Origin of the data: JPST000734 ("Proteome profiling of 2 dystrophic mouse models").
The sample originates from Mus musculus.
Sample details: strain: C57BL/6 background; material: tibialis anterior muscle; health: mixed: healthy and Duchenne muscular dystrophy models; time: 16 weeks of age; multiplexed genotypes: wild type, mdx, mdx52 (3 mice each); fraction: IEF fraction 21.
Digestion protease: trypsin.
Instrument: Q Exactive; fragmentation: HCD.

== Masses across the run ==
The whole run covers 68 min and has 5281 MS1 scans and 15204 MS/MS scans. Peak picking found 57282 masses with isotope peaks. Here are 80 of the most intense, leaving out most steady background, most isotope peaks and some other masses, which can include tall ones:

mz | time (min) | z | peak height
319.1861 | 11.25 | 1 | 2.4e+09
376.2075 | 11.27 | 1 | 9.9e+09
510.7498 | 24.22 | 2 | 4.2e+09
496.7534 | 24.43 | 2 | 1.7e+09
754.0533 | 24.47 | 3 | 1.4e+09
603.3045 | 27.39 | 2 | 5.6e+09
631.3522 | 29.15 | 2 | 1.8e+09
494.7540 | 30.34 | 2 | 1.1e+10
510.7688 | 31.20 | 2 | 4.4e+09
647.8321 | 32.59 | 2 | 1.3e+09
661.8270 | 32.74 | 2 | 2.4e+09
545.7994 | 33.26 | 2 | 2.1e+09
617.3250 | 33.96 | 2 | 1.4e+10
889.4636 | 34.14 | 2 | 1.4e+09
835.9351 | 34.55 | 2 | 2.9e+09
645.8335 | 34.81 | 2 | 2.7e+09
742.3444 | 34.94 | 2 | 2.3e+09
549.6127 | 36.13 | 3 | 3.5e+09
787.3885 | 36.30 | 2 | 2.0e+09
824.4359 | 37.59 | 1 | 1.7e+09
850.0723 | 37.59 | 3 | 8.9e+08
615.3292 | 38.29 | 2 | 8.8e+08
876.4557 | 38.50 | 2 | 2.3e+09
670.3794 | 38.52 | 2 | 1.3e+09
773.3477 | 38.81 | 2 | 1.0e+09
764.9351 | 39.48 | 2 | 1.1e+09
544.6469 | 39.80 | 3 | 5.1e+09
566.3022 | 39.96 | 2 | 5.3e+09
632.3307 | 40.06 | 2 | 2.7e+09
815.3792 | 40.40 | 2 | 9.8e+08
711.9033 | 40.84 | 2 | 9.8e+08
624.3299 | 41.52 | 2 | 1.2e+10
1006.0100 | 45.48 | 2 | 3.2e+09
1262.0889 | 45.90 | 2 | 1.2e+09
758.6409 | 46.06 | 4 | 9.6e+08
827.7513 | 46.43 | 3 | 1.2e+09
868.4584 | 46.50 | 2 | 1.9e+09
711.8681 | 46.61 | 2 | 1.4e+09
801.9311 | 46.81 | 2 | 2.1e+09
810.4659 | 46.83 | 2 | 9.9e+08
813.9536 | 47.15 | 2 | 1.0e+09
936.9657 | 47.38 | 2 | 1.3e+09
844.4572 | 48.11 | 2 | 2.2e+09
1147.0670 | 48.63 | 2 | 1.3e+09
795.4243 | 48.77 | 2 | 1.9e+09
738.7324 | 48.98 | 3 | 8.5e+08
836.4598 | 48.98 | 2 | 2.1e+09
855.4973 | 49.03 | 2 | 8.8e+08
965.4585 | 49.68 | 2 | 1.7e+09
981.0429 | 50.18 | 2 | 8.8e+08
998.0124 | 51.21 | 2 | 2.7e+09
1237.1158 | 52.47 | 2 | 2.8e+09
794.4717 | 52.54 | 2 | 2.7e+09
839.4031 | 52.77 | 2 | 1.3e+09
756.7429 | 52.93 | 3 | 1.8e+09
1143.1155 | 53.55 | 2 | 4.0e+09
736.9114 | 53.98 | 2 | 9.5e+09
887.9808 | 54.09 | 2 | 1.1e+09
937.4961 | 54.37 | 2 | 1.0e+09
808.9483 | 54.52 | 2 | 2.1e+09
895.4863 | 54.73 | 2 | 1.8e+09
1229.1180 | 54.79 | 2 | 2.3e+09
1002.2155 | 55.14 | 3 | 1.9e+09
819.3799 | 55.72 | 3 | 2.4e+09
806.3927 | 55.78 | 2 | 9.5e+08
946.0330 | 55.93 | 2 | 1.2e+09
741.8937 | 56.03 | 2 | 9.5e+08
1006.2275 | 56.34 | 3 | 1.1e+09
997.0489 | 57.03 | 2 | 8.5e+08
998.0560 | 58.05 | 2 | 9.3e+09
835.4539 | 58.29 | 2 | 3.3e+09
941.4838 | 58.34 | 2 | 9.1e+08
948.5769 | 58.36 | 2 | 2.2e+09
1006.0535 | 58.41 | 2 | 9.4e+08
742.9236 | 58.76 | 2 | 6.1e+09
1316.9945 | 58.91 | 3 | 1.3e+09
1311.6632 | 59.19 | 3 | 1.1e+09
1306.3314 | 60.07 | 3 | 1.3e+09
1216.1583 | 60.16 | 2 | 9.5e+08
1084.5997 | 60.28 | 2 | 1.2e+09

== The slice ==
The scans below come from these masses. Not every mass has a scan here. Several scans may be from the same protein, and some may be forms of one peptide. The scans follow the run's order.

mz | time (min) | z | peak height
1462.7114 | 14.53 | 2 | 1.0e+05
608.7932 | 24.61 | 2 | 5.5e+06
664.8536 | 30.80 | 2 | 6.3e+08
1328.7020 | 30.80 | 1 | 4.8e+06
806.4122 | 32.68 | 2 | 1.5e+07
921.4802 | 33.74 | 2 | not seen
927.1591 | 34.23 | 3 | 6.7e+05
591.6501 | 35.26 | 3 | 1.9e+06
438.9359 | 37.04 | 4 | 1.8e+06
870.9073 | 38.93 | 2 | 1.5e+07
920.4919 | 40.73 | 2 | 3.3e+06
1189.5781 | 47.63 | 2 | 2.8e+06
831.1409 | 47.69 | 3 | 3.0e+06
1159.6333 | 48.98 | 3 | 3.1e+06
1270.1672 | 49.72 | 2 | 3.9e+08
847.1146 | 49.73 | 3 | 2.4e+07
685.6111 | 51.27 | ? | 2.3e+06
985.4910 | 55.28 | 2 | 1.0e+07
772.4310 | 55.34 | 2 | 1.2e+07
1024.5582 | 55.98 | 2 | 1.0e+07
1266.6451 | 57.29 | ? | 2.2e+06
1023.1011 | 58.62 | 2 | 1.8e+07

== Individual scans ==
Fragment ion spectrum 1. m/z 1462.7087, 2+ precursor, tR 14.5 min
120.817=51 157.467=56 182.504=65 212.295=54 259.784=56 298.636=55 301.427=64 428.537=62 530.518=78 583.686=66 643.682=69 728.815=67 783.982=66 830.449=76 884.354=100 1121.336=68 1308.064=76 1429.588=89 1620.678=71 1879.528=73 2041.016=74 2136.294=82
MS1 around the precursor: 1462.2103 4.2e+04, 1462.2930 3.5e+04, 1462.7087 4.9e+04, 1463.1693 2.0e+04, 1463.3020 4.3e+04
Fragment assignments: -
Best hit: no reliable match

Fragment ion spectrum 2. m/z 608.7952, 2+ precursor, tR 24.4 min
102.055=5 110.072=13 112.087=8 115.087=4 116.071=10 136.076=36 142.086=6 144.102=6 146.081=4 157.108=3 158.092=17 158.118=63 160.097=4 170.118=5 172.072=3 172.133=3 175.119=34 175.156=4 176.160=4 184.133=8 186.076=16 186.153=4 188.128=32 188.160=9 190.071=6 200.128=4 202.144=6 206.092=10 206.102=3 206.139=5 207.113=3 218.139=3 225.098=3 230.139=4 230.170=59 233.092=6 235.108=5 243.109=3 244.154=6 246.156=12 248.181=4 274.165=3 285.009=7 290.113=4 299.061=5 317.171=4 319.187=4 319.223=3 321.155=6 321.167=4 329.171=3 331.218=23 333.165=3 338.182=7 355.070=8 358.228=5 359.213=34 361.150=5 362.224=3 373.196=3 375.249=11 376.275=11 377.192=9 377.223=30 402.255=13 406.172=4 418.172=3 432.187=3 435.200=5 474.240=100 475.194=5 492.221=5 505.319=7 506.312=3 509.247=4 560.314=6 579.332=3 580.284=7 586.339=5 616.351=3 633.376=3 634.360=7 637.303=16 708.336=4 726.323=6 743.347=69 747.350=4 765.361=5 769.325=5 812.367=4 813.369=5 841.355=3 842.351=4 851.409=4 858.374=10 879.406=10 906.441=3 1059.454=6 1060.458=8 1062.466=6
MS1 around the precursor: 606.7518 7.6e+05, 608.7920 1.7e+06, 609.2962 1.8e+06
Fragment assignments: {"y1": 175.119, "y2": 338.182, "y4": 509.247, "y5": 580.284, "y6": 743.347, "y7": 858.374, "b1": 359.213, "b2": 474.240, "b3": 637.303, "b4": 708.336, "b5": 765.361, "b6": 879.406, "y1-H2O": 157.108, "y1-NH3": 158.092, "y2-NH3": 321.155, "y3-NH3": 435.200, "y4-NH3": 492.221, "y6-NH3": 726.323, "y7-NH3": 841.355, "b5-H2O": 747.350, "a1": 331.218, "a6": 851.409, "internal GN": 172.072, "internal YA-CO": 207.113, "internal YA": 235.108, "internal AGN": 243.109, "internal YAGN": 406.172, "immonium E": 102.055, "immonium R-NH3": 112.087, "immonium Y": 136.076, "intact tag": 230.170}
Best hit: [+229.1629]-EN[+0.9840]YAGNYR
Reliability: very strong
From: Myosin-binding protein C, slow-type (Mybpc1, Q6P6L5)

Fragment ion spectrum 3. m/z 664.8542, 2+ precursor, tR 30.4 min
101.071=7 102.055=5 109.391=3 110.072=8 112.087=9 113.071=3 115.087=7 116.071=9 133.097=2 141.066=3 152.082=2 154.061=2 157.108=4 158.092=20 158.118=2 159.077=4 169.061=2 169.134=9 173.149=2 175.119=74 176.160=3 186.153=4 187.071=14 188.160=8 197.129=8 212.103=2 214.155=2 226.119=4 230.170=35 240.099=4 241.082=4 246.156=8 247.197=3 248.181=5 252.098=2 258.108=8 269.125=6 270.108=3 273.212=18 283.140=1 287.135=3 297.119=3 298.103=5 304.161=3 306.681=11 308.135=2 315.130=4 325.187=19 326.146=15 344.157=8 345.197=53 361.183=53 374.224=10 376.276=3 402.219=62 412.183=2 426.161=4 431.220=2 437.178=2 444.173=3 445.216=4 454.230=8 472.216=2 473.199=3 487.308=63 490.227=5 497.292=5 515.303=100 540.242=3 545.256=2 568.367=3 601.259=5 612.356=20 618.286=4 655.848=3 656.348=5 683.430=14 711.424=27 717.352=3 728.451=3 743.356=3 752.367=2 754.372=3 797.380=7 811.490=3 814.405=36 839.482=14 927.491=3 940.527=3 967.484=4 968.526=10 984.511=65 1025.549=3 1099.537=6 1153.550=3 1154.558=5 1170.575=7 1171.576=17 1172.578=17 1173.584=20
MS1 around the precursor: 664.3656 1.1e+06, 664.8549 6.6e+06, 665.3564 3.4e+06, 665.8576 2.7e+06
Fragment assignments: {"y1": 175.119, "y2": 304.161, "y3": 361.183, "y4": 490.227, "y5": 618.286, "y6": 717.352, "y7": 814.405, "y8": 927.491, "y9": 984.511, "b1": 345.197, "b2": 402.219, "b3": 515.303, "b4": 612.356, "b5": 711.424, "b6": 839.482, "b7": 968.526, "b8": 1025.549, "y1-H2O": 157.108, "y1-NH3": 158.092, "y2-NH3": 287.135, "y3-NH3": 344.157, "y4-H2O": 472.216, "y4-NH3": 473.199, "y5-NH3": 601.259, "y7-NH3": 797.380, "y9-NH3": 967.484, "b3-H2O": 497.292, "a2": 374.224, "a3": 487.308, "a5": 683.430, "a6": 811.490, "a7": 940.527, "precursor-H2O^2": 655.848, "precursor-NH3^2": 656.348, "internal EG-CO": 159.077, "internal EG-H2O": 169.061, "internal PV-CO": 169.134, "internal EG": 187.071, "internal PV": 197.129, "internal QE-H2O": 240.099, "internal QE": 258.108, "internal QEG-H2O": 297.119, "internal QEG": 315.130, "internal PVQ": 325.187, "internal QEGE": 444.173, "internal PVQE": 454.230, "immonium Q": 101.071, "immonium E": 102.055, "immonium R-NH3": 112.087, "intact tag": 230.170}
Best hit: [+229.1629]-N[+0.9840]GLPVQEGER
Reliability: very strong
From: Myosin-binding protein C, slow-type (Mybpc1, Q6P6L5)

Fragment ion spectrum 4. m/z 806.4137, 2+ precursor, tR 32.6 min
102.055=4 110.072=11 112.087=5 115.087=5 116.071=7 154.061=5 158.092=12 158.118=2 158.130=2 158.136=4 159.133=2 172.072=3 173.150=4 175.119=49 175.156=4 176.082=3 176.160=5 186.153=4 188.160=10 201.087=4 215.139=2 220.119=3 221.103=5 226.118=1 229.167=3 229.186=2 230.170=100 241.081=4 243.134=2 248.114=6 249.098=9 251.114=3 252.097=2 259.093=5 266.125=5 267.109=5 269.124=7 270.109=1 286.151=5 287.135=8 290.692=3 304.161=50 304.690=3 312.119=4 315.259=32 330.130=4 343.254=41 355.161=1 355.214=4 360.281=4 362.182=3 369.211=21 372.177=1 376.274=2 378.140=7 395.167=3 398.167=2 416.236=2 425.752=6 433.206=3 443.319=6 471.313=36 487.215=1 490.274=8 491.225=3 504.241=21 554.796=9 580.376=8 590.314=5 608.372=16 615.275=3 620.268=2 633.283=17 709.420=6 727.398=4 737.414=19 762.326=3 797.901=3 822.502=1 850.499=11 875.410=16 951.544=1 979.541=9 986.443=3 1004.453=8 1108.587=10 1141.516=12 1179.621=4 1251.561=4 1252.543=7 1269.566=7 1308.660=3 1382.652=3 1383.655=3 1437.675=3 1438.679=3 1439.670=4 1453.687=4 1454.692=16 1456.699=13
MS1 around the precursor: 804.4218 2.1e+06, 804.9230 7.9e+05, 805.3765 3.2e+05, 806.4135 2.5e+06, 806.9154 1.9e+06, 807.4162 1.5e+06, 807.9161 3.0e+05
Fragment assignments: {"y1": 175.119, "y2": 304.161, "y3": 433.206, "y4": 504.241, "y5": 633.283, "y6": 762.326, "y7": 875.410, "y8": 1004.453, "y9": 1141.516, "y10": 1269.566, "b1": 343.254, "b2": 471.313, "b3": 608.372, "b4": 737.414, "b5": 850.499, "b5^2": 425.752, "b6": 979.541, "b6^2": 490.274, "b7": 1108.587, "b7^2": 554.796, "b8": 1179.621, "b8^2": 590.314, "b9": 1308.660, "y1-NH3": 158.092, "y2-H2O": 286.151, "y2-NH3": 287.135, "y4-NH3": 487.215, "y5-H2O": 615.275, "y8-H2O": 986.443, "y10-H2O": 1251.561, "y10-NH3": 1252.543, "a1": 315.259, "a2": 443.319, "a3": 580.376, "a4": 709.420, "a5": 822.502, "a6": 951.544, "precursor-NH3^2": 797.901, "internal EA": 201.087, "internal EL-CO": 215.139, "internal EE-H2O": 241.081, "internal EL": 243.134, "internal HE-H2O": 249.098, "internal EE": 259.093, "internal QH": 266.125, "internal HE": 267.109, "internal EEA-H2O": 312.119, "internal EEA": 330.130, "internal ELE": 372.177, "internal QHE": 395.167, "immonium E": 102.055, "immonium H": 110.072, "immonium R-NH3": 112.087, "intact tag": 230.170}
Best hit: [+229.1629]-IQHELEEAEER
Reliability: weak
Not ruled out: [+229.1629]-LQHELEEAEER (weak)
Leucine and isoleucine cannot be told apart here.
From: Myosin-4 (Myh4, Q5SX39) (or a close relative)

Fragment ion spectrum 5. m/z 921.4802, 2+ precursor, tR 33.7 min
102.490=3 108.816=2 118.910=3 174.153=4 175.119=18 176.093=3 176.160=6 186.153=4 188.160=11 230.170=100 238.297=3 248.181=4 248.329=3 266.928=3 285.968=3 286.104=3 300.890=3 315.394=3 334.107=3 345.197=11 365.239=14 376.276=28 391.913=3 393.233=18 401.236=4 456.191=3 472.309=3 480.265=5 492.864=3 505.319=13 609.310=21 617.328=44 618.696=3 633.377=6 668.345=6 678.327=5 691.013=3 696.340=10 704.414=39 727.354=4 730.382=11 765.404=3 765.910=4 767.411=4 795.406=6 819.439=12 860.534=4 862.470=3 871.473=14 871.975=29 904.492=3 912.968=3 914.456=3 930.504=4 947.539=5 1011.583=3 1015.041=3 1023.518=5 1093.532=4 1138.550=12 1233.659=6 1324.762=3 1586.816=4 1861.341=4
Fragment assignments: {"y1": 376.276, "y2": 505.319, "y3": 633.377, "y4": 704.414, "y5": 819.439, "y8": 1233.659, "y8^2": 617.328, "b1": 393.233, "b2": 480.265, "b3": 609.310, "b4": 696.340, "b5": 795.406, "b6": 1023.518, "b7": 1138.550, "b4-H2O": 678.327, "a1": 365.239, "a4": 668.345, "a5": 767.411, "precursor-NH3^2": 912.968, "intact tag": 230.170}
Best hit: [+229.1629]-YSESVK[+100.0160]DAQEK[+229.1629]
Reliability: strong
From: Tropomyosin beta chain (Tpm2, P58774)

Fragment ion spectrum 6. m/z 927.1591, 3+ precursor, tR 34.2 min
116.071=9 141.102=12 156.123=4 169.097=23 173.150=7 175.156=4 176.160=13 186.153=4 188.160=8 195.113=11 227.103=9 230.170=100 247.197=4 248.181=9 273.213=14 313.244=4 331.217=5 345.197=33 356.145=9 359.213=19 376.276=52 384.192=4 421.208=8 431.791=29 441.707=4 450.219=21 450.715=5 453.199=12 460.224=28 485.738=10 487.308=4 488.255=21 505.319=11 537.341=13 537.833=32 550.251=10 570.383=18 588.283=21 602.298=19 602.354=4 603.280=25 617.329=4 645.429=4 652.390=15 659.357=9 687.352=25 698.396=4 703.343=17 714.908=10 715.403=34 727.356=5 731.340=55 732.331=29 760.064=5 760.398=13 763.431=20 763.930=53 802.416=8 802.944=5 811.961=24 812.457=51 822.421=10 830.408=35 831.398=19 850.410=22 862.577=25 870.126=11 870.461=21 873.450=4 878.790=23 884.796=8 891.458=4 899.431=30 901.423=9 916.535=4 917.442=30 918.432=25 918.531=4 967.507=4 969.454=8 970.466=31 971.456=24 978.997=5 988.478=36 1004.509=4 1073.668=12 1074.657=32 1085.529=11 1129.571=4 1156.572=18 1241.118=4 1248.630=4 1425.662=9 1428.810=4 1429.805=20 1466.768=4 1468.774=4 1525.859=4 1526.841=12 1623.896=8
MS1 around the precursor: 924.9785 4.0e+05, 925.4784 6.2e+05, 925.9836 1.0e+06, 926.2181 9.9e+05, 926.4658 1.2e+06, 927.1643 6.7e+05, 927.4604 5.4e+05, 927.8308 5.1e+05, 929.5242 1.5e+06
Fragment assignments: {"y1": 376.276, "y2": 505.319, "y3": 862.577, "y3^2": 431.791, "y5": 1074.657, "y5^2": 537.833, "y6^2": 602.354, "y8": 1429.805, "y8^2": 715.403, "y9": 1526.841, "y9^2": 763.930, "y10": 1623.896, "y10^2": 812.457, "b1": 359.213, "b2": 488.255, "b3": 602.298, "b4": 731.340, "b5": 830.408, "b6": 917.442, "b7": 988.478, "b8": 1085.529, "b9": 1156.572, "y2-H2O": 487.308, "b6-H2O": 899.431, "b7-H2O": 970.466, "b7-NH3": 971.456, "b17-NH3^2": 1129.571, "a1": 331.217, "a4": 703.343, "a5": 802.416, "internal AP-CO": 141.102, "internal AP": 169.097, "internal PP": 195.113, "internal PE": 227.103, "internal PEE": 356.145, "internal PPPE": 421.208, "internal PPEE": 453.199, "internal PPPEE": 550.251, "intact tag": 230.170}
Best hit: [+229.1629]-EENEVSAPAPPPEEPN[+0.9840]K[+229.1629]EK[+229.1629]
Reliability: very strong
From: Myosin-binding protein C, slow-type (Mybpc1, Q6P6L5)

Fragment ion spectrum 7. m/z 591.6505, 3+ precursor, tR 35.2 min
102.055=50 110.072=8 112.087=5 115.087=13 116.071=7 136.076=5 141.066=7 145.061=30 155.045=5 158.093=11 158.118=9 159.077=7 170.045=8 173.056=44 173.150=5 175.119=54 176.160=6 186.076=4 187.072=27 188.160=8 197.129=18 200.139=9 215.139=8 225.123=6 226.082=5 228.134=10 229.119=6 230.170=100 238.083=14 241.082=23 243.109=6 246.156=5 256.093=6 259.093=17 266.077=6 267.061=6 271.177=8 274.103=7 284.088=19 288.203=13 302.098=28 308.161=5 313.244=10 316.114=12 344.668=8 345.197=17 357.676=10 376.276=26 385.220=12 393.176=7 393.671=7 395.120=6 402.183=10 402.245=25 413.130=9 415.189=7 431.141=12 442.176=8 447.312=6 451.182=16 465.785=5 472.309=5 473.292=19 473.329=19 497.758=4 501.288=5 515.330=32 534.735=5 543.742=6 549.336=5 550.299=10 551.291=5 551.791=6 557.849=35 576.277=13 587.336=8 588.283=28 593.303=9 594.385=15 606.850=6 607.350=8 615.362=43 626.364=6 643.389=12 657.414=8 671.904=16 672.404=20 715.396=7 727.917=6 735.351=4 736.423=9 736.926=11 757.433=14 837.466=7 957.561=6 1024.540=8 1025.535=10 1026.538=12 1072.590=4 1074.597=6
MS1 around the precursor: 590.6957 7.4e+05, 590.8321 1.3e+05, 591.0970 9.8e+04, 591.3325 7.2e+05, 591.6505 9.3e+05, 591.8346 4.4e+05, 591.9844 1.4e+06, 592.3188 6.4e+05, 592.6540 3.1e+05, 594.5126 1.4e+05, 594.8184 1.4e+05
Fragment assignments: {"y1": 175.119, "y2": 288.203, "y3": 402.245, "y4": 515.330, "y5": 643.389, "y6": 757.433, "y7^2": 557.849, "y8^2": 615.362, "y9^2": 671.904, "y10^2": 736.423, "b2": 173.056, "b3": 302.098, "b4": 431.141, "y1-NH3": 158.093, "y2-NH3": 271.177, "y3-NH3": 385.220, "y5-NH3": 626.364, "y7-NH3^2": 549.336, "y8-NH3^2": 606.850, "y10-NH3^2": 727.917, "b2-H2O": 155.045, "b3-H2O": 284.088, "b4-H2O": 413.130, "a2": 145.061, "a3": 274.103, "internal GEE": 316.114, "internal DK[+229.1629]N": 587.336, "internal DK[+229.1629]NQ": 715.396, "immonium E": 102.055, "immonium R-NH3": 112.087, "intact tag": 230.170, "y8-NH3^2 M+1": 607.350, "y9^2 M+1": 672.404, "y10^2 M+1": 736.926}
Best hit: DGEEIDK[+229.1629]NQINIR
Reliability: very strong
From: Myosin-binding protein C, slow-type (Mybpc1, Q6P6L5)

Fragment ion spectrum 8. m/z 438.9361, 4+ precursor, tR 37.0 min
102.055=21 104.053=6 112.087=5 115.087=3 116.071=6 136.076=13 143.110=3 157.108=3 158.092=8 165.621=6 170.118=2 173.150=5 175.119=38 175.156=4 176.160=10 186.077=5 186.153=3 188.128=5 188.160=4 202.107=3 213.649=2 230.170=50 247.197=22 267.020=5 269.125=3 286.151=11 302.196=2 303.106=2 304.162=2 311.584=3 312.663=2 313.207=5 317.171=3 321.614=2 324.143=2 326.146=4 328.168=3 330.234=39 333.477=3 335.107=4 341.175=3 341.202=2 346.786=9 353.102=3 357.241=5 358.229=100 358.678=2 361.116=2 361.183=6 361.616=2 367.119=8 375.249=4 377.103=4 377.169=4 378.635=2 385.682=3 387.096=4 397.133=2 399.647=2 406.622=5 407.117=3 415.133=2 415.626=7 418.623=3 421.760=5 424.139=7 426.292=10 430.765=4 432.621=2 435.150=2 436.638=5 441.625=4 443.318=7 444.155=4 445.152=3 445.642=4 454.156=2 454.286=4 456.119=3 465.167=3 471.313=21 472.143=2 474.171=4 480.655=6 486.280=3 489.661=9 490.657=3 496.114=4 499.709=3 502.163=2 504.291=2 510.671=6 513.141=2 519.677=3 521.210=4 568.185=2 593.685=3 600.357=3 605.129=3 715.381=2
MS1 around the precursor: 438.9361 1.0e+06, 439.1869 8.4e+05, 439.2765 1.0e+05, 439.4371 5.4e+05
Fragment assignments: -
Best hit: unknown

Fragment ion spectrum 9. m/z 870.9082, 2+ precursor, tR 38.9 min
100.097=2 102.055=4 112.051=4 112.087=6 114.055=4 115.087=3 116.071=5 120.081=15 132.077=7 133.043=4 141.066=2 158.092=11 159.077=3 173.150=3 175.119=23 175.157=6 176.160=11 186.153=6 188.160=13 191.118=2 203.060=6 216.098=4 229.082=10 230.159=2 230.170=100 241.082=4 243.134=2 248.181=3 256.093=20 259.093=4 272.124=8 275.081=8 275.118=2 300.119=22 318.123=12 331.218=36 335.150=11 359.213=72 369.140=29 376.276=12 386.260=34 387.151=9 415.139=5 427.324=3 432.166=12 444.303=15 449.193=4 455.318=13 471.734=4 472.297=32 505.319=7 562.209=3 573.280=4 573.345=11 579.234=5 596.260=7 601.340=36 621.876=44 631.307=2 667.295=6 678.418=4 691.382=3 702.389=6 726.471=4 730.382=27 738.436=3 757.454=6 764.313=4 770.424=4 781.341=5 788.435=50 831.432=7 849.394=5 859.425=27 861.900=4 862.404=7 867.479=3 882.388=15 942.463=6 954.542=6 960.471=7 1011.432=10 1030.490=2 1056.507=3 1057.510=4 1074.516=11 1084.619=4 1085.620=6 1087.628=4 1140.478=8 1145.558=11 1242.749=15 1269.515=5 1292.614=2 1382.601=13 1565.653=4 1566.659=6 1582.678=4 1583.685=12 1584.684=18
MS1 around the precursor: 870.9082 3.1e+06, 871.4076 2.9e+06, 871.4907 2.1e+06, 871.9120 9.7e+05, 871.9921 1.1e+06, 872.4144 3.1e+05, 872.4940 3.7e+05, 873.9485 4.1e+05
Fragment assignments: {"y1": 175.119, "y2": 335.150, "y3": 449.193, "y4": 596.260, "y5": 667.295, "y6": 781.341, "y7": 882.388, "y8": 1011.432, "y9": 1140.478, "y10": 1269.515, "y11": 1382.601, "b1": 359.213, "b2": 472.297, "b3": 601.340, "b4": 730.382, "b5": 859.425, "b6": 960.471, "b7": 1074.516, "b8": 1145.558, "b9": 1292.614, "y1-NH3": 158.092, "y2-NH3": 318.123, "y3-NH3": 432.166, "y4-NH3": 579.234, "y6-NH3": 764.313, "b6-H2O": 942.463, "b7-H2O": 1056.507, "a1": 331.218, "a2": 444.303, "a3": 573.345, "a4": 702.389, "a5": 831.432, "precursor-H2O^2": 861.900, "internal TN": 216.098, "internal EE-H2O": 241.082, "internal LE": 243.134, "internal EE": 259.093, "internal NC[+57.0215]": 275.081, "immonium E": 102.055, "immonium R-NH3": 112.087, "immonium F": 120.081, "immonium C(cam)": 133.043, "intact tag": 230.170, "precursor-H2O^2 M+1": 862.404, "b7-H2O M+1": 1057.510}
Best hit: [+229.1629]-ELEEETNAFNC[+57.0215]R
Reliability: very strong
From: Septin-8 (Septin8, Q8CHH9)

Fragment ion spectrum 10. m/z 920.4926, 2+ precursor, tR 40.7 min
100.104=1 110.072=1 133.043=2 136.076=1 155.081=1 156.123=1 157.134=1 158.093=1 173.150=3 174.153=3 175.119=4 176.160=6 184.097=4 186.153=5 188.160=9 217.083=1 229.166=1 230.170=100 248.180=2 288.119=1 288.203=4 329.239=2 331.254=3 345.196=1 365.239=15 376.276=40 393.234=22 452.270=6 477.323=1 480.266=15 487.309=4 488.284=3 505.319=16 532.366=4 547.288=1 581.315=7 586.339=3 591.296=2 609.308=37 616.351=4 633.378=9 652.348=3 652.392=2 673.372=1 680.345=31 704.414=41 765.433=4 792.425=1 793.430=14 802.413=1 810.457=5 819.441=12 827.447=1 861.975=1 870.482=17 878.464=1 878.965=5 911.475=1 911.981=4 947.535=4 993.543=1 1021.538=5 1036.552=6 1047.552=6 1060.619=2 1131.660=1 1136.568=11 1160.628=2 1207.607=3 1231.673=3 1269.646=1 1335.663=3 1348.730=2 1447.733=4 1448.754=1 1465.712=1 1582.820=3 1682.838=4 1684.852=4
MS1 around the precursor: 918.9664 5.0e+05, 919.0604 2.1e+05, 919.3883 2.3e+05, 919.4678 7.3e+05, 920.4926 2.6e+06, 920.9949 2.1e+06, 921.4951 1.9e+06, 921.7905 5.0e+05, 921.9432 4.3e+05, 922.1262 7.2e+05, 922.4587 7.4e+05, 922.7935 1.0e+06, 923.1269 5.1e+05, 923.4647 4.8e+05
Fragment assignments: {"y1": 376.276, "y2": 505.319, "y3": 633.378, "y4": 704.414, "y5": 819.441, "y6": 1047.552, "y7": 1160.628, "y8": 1231.673, "b1": 393.234, "b2": 480.266, "b3": 609.308, "b4": 680.345, "b5": 793.430, "b6": 1021.538, "b7": 1136.568, "b8": 1207.607, "b9": 1335.663, "y2-H2O": 487.309, "y5-NH3": 802.413, "b3-H2O": 591.296, "a1": 365.239, "a2": 452.270, "a3": 581.315, "a4": 652.348, "a5": 765.433, "a6": 993.543, "precursor-NH3^2": 911.981, "internal SE": 217.083, "internal SEA": 288.119, "immonium Y": 136.076, "intact tag": 230.170}
Best hit: [+229.1629]-YSEALK[+100.0160]DAQEK[+229.1629]
Reliability: strong
From: Tropomyosin alpha-1 chain (Tpm1, P58771) (or a close relative)

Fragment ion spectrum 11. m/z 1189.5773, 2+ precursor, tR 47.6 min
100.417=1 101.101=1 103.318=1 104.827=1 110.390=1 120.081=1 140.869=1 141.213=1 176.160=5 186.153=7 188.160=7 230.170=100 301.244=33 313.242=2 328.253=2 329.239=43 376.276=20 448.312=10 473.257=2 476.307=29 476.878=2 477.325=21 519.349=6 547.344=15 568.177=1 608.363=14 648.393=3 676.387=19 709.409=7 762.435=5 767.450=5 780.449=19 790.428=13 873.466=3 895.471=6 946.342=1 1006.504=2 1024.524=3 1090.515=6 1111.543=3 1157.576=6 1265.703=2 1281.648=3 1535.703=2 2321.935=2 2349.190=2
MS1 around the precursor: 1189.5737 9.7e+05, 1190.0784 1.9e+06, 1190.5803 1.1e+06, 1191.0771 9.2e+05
Fragment assignments: {"y1": 376.276, "y2": 477.325, "y3": 608.363, "y4": 709.409, "y5": 780.449, "y6": 895.471, "y7": 1024.524, "y8": 1111.543, "y10": 1281.648, "b1": 329.239, "b2": 476.307, "b3": 547.344, "b4": 676.387, "b5": 790.428, "y5-H2O": 762.435, "y7-H2O": 1006.504, "b6-CH4SO": 873.466, "b8-CH4SO": 1090.515, "a1": 301.244, "a2": 448.312, "a3": 519.349, "a4": 648.393, "precursor-CH4SO^2": 1157.576, "immonium F": 120.081, "intact tag": 230.170}
Best hit: [+229.1629]-VFAENM[+15.9949]C[+57.0215]GLSEDATMTK[+229.1629]
Reliability: very strong
From: Myosin-binding protein C, slow-type (Mybpc1, Q6P6L5)

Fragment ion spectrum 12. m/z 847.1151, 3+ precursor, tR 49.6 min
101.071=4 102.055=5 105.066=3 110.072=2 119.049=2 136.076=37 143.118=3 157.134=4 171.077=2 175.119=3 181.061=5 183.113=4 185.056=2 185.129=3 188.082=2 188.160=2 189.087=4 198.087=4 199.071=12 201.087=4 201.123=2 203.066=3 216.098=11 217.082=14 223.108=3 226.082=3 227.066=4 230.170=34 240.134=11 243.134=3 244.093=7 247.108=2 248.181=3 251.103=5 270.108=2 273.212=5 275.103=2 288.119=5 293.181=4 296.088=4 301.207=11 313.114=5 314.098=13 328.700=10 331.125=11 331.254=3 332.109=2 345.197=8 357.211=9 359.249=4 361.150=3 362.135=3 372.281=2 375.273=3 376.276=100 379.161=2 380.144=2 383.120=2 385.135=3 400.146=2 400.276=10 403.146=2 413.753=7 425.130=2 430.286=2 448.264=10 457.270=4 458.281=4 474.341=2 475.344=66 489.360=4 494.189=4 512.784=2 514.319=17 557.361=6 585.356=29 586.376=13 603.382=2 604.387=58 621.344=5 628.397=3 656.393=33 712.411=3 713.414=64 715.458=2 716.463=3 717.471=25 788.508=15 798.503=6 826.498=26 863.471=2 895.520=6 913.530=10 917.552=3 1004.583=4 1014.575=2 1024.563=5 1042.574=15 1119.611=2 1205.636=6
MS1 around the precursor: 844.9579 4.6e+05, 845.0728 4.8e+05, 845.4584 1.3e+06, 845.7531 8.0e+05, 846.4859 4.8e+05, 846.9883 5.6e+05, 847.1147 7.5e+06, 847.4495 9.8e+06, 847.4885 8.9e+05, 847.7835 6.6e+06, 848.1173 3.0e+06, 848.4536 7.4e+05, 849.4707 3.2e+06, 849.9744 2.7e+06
Fragment assignments: {"y1": 376.276, "y2": 475.344, "y3": 604.387, "y4": 717.471, "y5": 788.508, "y6": 917.552, "y7": 1004.583, "y8": 1119.611, "b1": 301.207, "b2": 400.276, "b3": 514.319, "b4": 585.356, "b5": 656.393, "b6": 713.414, "b7": 826.498, "b8": 913.530, "b9": 1042.574, "b10": 1205.636, "y1-NH3": 359.249, "y3-H2O": 586.376, "b8-H2O": 895.520, "b9-H2O": 1024.563, "a1": 273.212, "a2": 372.281, "a4": 557.361, "a5": 628.397, "a7": 798.503, "a9": 1014.575, "internal AI-CO": 157.134, "internal LS-H2O": 183.113, "internal DS-H2O": 185.056, "internal AI": 185.129, "internal SE-CO": 189.087, "internal SQ-H2O": 198.087, "internal SE-H2O": 199.071, "internal EA": 201.087, "internal LS": 201.123, "internal DS": 203.066, "internal SQ": 216.098, "internal SE": 217.082, "internal YS-CO": 223.108, "internal IE": 243.134, "internal QD": 244.093, "internal YS": 251.103, "internal SEA-H2O": 270.108, "internal SEA": 288.119, "internal SQD-H2O": 313.114, "internal DSE-H2O": 314.098, "internal SQD": 331.125, "internal DSE": 332.109, "internal YSQ-H2O": 361.150, "internal SEY-H2O": 362.135, "internal YSQ": 379.161, "internal SEY": 380.144, "internal DSEA": 403.146, "internal YSQD": 494.189, "immonium Q": 101.071, "immonium E": 102.055, "immonium Y": 136.076, "intact tag": 230.170}
Best hit: [+229.1629]-AVNAAGLSEYSQDSEAIEVK[+229.1629]
Reliability: very strong
From: Myomesin-1 (Myom1, Q62234)

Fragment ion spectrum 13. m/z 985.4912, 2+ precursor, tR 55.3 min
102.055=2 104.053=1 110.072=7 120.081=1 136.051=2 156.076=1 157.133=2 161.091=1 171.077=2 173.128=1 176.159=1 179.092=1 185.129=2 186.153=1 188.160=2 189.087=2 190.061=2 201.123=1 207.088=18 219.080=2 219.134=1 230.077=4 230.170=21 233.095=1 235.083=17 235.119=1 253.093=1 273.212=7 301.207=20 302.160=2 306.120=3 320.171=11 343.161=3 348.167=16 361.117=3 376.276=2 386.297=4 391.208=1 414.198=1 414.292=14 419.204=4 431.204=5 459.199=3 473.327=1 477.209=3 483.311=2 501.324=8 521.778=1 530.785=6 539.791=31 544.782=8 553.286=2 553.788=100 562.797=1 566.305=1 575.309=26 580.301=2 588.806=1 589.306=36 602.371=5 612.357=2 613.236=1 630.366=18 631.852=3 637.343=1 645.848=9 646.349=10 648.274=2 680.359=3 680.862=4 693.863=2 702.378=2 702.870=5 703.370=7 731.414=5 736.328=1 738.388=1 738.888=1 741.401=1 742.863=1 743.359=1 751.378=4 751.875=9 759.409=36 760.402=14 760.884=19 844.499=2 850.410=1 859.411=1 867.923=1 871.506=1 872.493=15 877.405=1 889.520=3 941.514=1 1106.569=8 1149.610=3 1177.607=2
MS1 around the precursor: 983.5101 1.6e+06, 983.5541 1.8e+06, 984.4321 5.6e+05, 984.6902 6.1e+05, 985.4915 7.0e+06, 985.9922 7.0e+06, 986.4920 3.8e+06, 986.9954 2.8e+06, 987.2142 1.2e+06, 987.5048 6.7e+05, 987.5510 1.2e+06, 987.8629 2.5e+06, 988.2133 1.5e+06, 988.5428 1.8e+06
Fragment assignments: {"y2": 219.134, "b1": 301.207, "b2": 414.292, "b3": 501.324, "b4": 630.366, "b5": 759.409, "b6": 872.493, "b8": 1106.569, "b8^2": 553.788, "b9": 1177.607, "b9^2": 589.306, "b10^2": 645.848, "b11^2": 702.870, "y2-H2O": 201.123, "b3-H2O": 483.311, "b4-H2O": 612.357, "b5-H2O": 741.401, "b8-H2O^2": 544.782, "b9-H2O^2": 580.301, "b11-H2O^2": 693.863, "b12-H2O^2": 751.378, "b12-NH3^2": 751.875, "a1": 273.212, "a2": 386.297, "a3": 473.327, "a4": 602.371, "a5": 731.414, "a6": 844.499, "a9": 1149.610, "internal AL-CO": 157.133, "internal TS-CO": 161.091, "internal TS-H2O": 171.077, "internal AL": 185.129, "internal TS": 189.087, "internal D[-18.0106]H-CO": 207.088, "internal ND": 230.077, "internal MT": 233.095, "internal D[-18.0106]H": 235.083, "internal D[-18.0106]HA": 306.120, "internal LND": 343.161, "internal LD[-18.0106]H": 348.167, "internal NDM": 361.117, "internal ALND": 414.198, "internal LD[-18.0106]HA": 419.204, "internal ELD[-18.0106]H": 477.209, "immonium E": 102.055, "immonium M": 104.053, "immonium H": 110.072, "intact tag": 230.170, "b10^2 M+1": 646.349, "b11^2 M+1": 703.370}
Best hit: [+229.1629]-AISEELD[-18.0106]HALNDMTSI
Reliability: strong
From: Tropomyosin alpha-1 chain (Tpm1, P58771)

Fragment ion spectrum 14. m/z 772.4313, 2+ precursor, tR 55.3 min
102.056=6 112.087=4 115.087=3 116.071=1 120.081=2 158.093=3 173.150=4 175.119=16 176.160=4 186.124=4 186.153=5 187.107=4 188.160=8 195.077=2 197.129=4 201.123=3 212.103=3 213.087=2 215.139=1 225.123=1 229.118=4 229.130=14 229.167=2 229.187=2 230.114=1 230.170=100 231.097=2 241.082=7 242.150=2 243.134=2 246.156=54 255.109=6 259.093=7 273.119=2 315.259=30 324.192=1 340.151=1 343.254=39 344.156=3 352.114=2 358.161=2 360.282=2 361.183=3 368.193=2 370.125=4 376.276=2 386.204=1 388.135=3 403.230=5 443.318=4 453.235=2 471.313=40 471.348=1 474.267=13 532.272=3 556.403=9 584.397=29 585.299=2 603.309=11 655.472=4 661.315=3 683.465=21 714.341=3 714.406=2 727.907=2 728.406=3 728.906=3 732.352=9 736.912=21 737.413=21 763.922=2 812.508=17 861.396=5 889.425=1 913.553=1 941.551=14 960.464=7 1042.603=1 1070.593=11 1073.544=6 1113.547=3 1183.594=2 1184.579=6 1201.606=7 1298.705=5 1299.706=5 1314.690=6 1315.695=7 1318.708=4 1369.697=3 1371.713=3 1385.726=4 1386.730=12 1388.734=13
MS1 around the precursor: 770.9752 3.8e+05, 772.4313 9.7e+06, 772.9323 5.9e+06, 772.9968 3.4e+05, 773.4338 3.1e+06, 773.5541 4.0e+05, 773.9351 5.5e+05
Fragment assignments: {"y2": 246.156, "y3": 361.183, "y4": 474.267, "y5": 603.309, "y6": 732.352, "y7": 861.396, "y8": 960.464, "y9": 1073.544, "y10": 1201.606, "b1": 343.254, "b2": 471.313, "b3": 584.397, "b4": 683.465, "b5": 812.508, "b6": 941.551, "b7": 1070.593, "b9": 1298.705, "b10^2": 727.907, "y2-NH3": 229.130, "y3-NH3": 344.156, "y5-H2O": 585.299, "y6-H2O": 714.341, "y10-H2O": 1183.594, "y10-NH3": 1184.579, "a1": 315.259, "a2": 443.318, "a3": 556.403, "a4": 655.472, "a6": 913.553, "a7": 1042.603, "precursor-NH3^2": 763.922, "internal VE-CO": 201.123, "internal EL-CO": 215.139, "internal EL-H2O": 225.123, "internal VE": 229.118, "internal EE-CO": 231.097, "internal EE-H2O": 241.082, "internal QL": 242.150, "internal EL": 243.134, "internal EE": 259.093, "internal VEE-H2O": 340.151, "internal VEE": 358.161, "internal EEE-H2O": 370.125, "internal EEE": 388.135, "immonium E": 102.056, "immonium R-NH3": 112.087, "intact tag": 230.170, "b10^2 M+1": 728.406, "b10^2 M+2": 728.906, "b9 M+1": 1299.706}
Best hit: [+229.1629]-IQLVEEELDRA
Reliability: very strong
From: Tropomyosin alpha-1 chain (Tpm1, P58771) (or a close relative)

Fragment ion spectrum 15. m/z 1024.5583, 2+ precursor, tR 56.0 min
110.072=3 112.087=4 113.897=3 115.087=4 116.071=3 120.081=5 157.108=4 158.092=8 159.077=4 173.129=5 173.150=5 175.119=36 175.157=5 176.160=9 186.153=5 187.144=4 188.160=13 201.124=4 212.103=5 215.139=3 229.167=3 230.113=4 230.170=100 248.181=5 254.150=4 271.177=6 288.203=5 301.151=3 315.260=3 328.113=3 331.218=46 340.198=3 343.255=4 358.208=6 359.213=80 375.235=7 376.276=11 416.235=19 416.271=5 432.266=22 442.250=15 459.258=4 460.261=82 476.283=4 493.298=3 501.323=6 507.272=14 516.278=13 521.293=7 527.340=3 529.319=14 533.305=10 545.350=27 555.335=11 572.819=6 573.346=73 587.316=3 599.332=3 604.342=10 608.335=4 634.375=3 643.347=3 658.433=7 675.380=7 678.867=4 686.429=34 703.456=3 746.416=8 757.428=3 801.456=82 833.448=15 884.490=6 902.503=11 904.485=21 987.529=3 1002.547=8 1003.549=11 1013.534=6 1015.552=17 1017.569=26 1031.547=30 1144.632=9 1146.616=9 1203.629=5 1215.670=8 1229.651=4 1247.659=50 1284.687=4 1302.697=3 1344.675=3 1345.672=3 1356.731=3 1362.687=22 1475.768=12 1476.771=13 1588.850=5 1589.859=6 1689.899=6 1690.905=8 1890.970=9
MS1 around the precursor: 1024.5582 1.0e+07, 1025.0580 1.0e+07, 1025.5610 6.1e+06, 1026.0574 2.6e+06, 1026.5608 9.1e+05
Fragment assignments: {"y1": 175.119, "y2": 288.203, "y3": 375.235, "y4": 476.283, "y5": 533.305, "y6": 604.342, "y7": 675.380, "y8": 746.416, "y9": 833.448, "y10": 904.485, "y11": 1017.569, "y12": 1146.616, "y13": 1247.659, "y14": 1362.687, "y15": 1475.768, "y16": 1588.850, "y17": 1689.899, "b1": 359.213, "b2": 460.261, "b3": 573.346, "b4": 686.429, "b5": 801.456, "b6": 902.503, "b7": 1031.547, "b8": 1144.632, "b9": 1215.670, "b10": 1302.697, "y1-H2O": 157.108, "y1-NH3": 158.092, "y2-NH3": 271.177, "y3-NH3": 358.208, "y4-NH3": 459.258, "y5-NH3": 516.278, "y6-NH3": 587.316, "y13-H2O": 1229.651, "y14-H2O": 1344.675, "b2-H2O": 442.250, "b3-H2O": 555.335, "b6-H2O": 884.490, "b7-H2O": 1013.534, "b10-H2O": 1284.687, "a1": 331.218, "a2": 432.266, "a3": 545.350, "a4": 658.433, "a7": 1003.549, "precursor-H2O^2": 1015.552, "internal AS": 159.077, "internal SL-CO": 173.129, "internal TL-CO": 187.144, "internal SL": 201.124, "internal ASA-H2O": 212.103, "internal TL": 215.139, "internal ASA": 230.113, "internal ASAA": 301.151, "immonium R-NH3": 112.087, "intact tag": 230.170, "y14-H2O M+1": 1345.672, "y15 M+1": 1476.771, "y16 M+1": 1589.859, "y17 M+1": 1690.905}
Best hit: [+229.1629]-ETLLDTELASAAAGTSLR
Reliability: very strong
From: FK506-binding protein 15 (Fkbp15, Q6P9Q6)

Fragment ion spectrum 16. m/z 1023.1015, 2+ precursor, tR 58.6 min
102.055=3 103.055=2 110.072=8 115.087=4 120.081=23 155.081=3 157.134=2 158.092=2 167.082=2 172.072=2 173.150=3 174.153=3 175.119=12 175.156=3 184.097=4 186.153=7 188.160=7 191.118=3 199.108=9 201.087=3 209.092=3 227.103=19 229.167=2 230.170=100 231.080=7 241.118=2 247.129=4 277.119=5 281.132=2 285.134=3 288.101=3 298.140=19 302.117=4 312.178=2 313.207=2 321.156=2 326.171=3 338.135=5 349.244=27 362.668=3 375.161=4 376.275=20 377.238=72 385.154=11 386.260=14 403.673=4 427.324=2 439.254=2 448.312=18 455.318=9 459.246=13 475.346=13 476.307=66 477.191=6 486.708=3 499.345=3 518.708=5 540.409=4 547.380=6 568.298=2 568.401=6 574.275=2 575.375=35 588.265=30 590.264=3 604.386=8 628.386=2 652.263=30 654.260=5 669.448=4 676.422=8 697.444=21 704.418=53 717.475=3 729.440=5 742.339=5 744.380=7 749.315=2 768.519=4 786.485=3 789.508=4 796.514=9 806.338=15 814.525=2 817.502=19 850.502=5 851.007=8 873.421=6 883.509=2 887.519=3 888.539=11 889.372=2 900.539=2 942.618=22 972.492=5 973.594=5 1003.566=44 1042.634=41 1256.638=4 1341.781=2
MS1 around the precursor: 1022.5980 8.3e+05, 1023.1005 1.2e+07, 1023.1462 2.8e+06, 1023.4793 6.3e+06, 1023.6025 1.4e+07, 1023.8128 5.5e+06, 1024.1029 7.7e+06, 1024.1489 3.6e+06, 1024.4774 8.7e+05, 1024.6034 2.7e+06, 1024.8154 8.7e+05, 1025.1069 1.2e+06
Fragment assignments: {"y1": 376.275, "y2": 475.346, "y3": 604.386, "y4": 717.475, "y6": 1042.634, "y9": 1341.781, "b1": 377.238, "b2": 476.307, "b3": 575.375, "b4": 704.418, "b5": 817.502, "b6": 888.539, "b7": 1003.566, "a1": 349.244, "a2": 448.312, "a3": 547.380, "a4": 676.422, "a5": 789.508, "internal PK[+100.0160]": 326.171, "internal PK[+100.0160]L": 439.254, "internal PK[+100.0160]LE": 568.298, "immonium E": 102.055, "immonium F": 120.081, "intact tag": 230.170}
Best hit: [+229.1629]-FVVELADPK[+100.0160]LEVK[+229.1629]
Reliability: strong
From: Myosin-binding protein C, slow-type (Mybpc1, Q6P6L5)

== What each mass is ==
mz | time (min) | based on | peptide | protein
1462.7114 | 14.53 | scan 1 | unassigned | -
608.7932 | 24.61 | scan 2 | [+229.1629]-EN[+0.9840]YAGNYR | Mybpc1
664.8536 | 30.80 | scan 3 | [+229.1629]-N[+0.9840]GLPVQEGER | Mybpc1
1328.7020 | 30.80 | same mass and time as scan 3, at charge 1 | [+229.1629]-N[+0.9840]GLPVQEGER | Mybpc1
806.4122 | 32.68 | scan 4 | [+229.1629]-IQHELEEAEER (I or L uncertain) | Myh4 (or a close relative)
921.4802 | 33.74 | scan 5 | [+229.1629]-YSESVK[+100.0160]DAQEK[+229.1629] | Tpm2
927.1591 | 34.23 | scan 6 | [+229.1629]-EENEVSAPAPPPEEPN[+0.9840]K[+229.1629]EK[+229.1629] | Mybpc1
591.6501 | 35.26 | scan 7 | DGEEIDK[+229.1629]NQINIR | Mybpc1
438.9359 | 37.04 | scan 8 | unassigned | -
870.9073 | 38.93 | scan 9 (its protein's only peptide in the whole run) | [+229.1629]-ELEEETNAFNC[+57.0215]R | Septin8 (rests on one peptide)
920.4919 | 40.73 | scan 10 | [+229.1629]-YSEALK[+100.0160]DAQEK[+229.1629] | Tpm1 (or a close relative)
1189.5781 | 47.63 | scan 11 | [+229.1629]-VFAENM[+15.9949]C[+57.0215]GLSEDATMTK[+229.1629] | Mybpc1
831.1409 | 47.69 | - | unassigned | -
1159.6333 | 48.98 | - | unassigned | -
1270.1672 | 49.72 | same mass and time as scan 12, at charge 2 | [+229.1629]-AVNAAGLSEYSQDSEAIEVK[+229.1629] | Myom1
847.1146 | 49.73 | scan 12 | [+229.1629]-AVNAAGLSEYSQDSEAIEVK[+229.1629] | Myom1
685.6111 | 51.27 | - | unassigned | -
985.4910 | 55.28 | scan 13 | [+229.1629]-AISEELD[-18.0106]HALNDMTSI | Tpm1
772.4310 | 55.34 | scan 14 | [+229.1629]-IQLVEEELDRA | Tpm1 (or a close relative)
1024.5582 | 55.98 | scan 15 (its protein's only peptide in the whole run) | [+229.1629]-ETLLDTELASAAAGTSLR | Fkbp15 (rests on one peptide)
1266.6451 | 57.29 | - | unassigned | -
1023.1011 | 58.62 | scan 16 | [+229.1629]-FVVELADPK[+100.0160]LEVK[+229.1629] | Mybpc1

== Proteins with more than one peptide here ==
- Scans 2, 3, 6, 7, 11 and 16: 6 peptides of Myosin-binding protein C, slow-type (Mybpc1, Q6P6L5). These scans cover residues 8-26, 135-142, 273-285, 468-477, 859-871 and 988-1004 of its 1124 residues.
- Scans 10, 13 and 14: 3 peptides of Tropomyosin alpha-1 chain (Tpm1, P58771). These scans cover residues 60-70, 92-102 and 269-284 of its 284 residues. 2 of the peptides could also come from a close relative.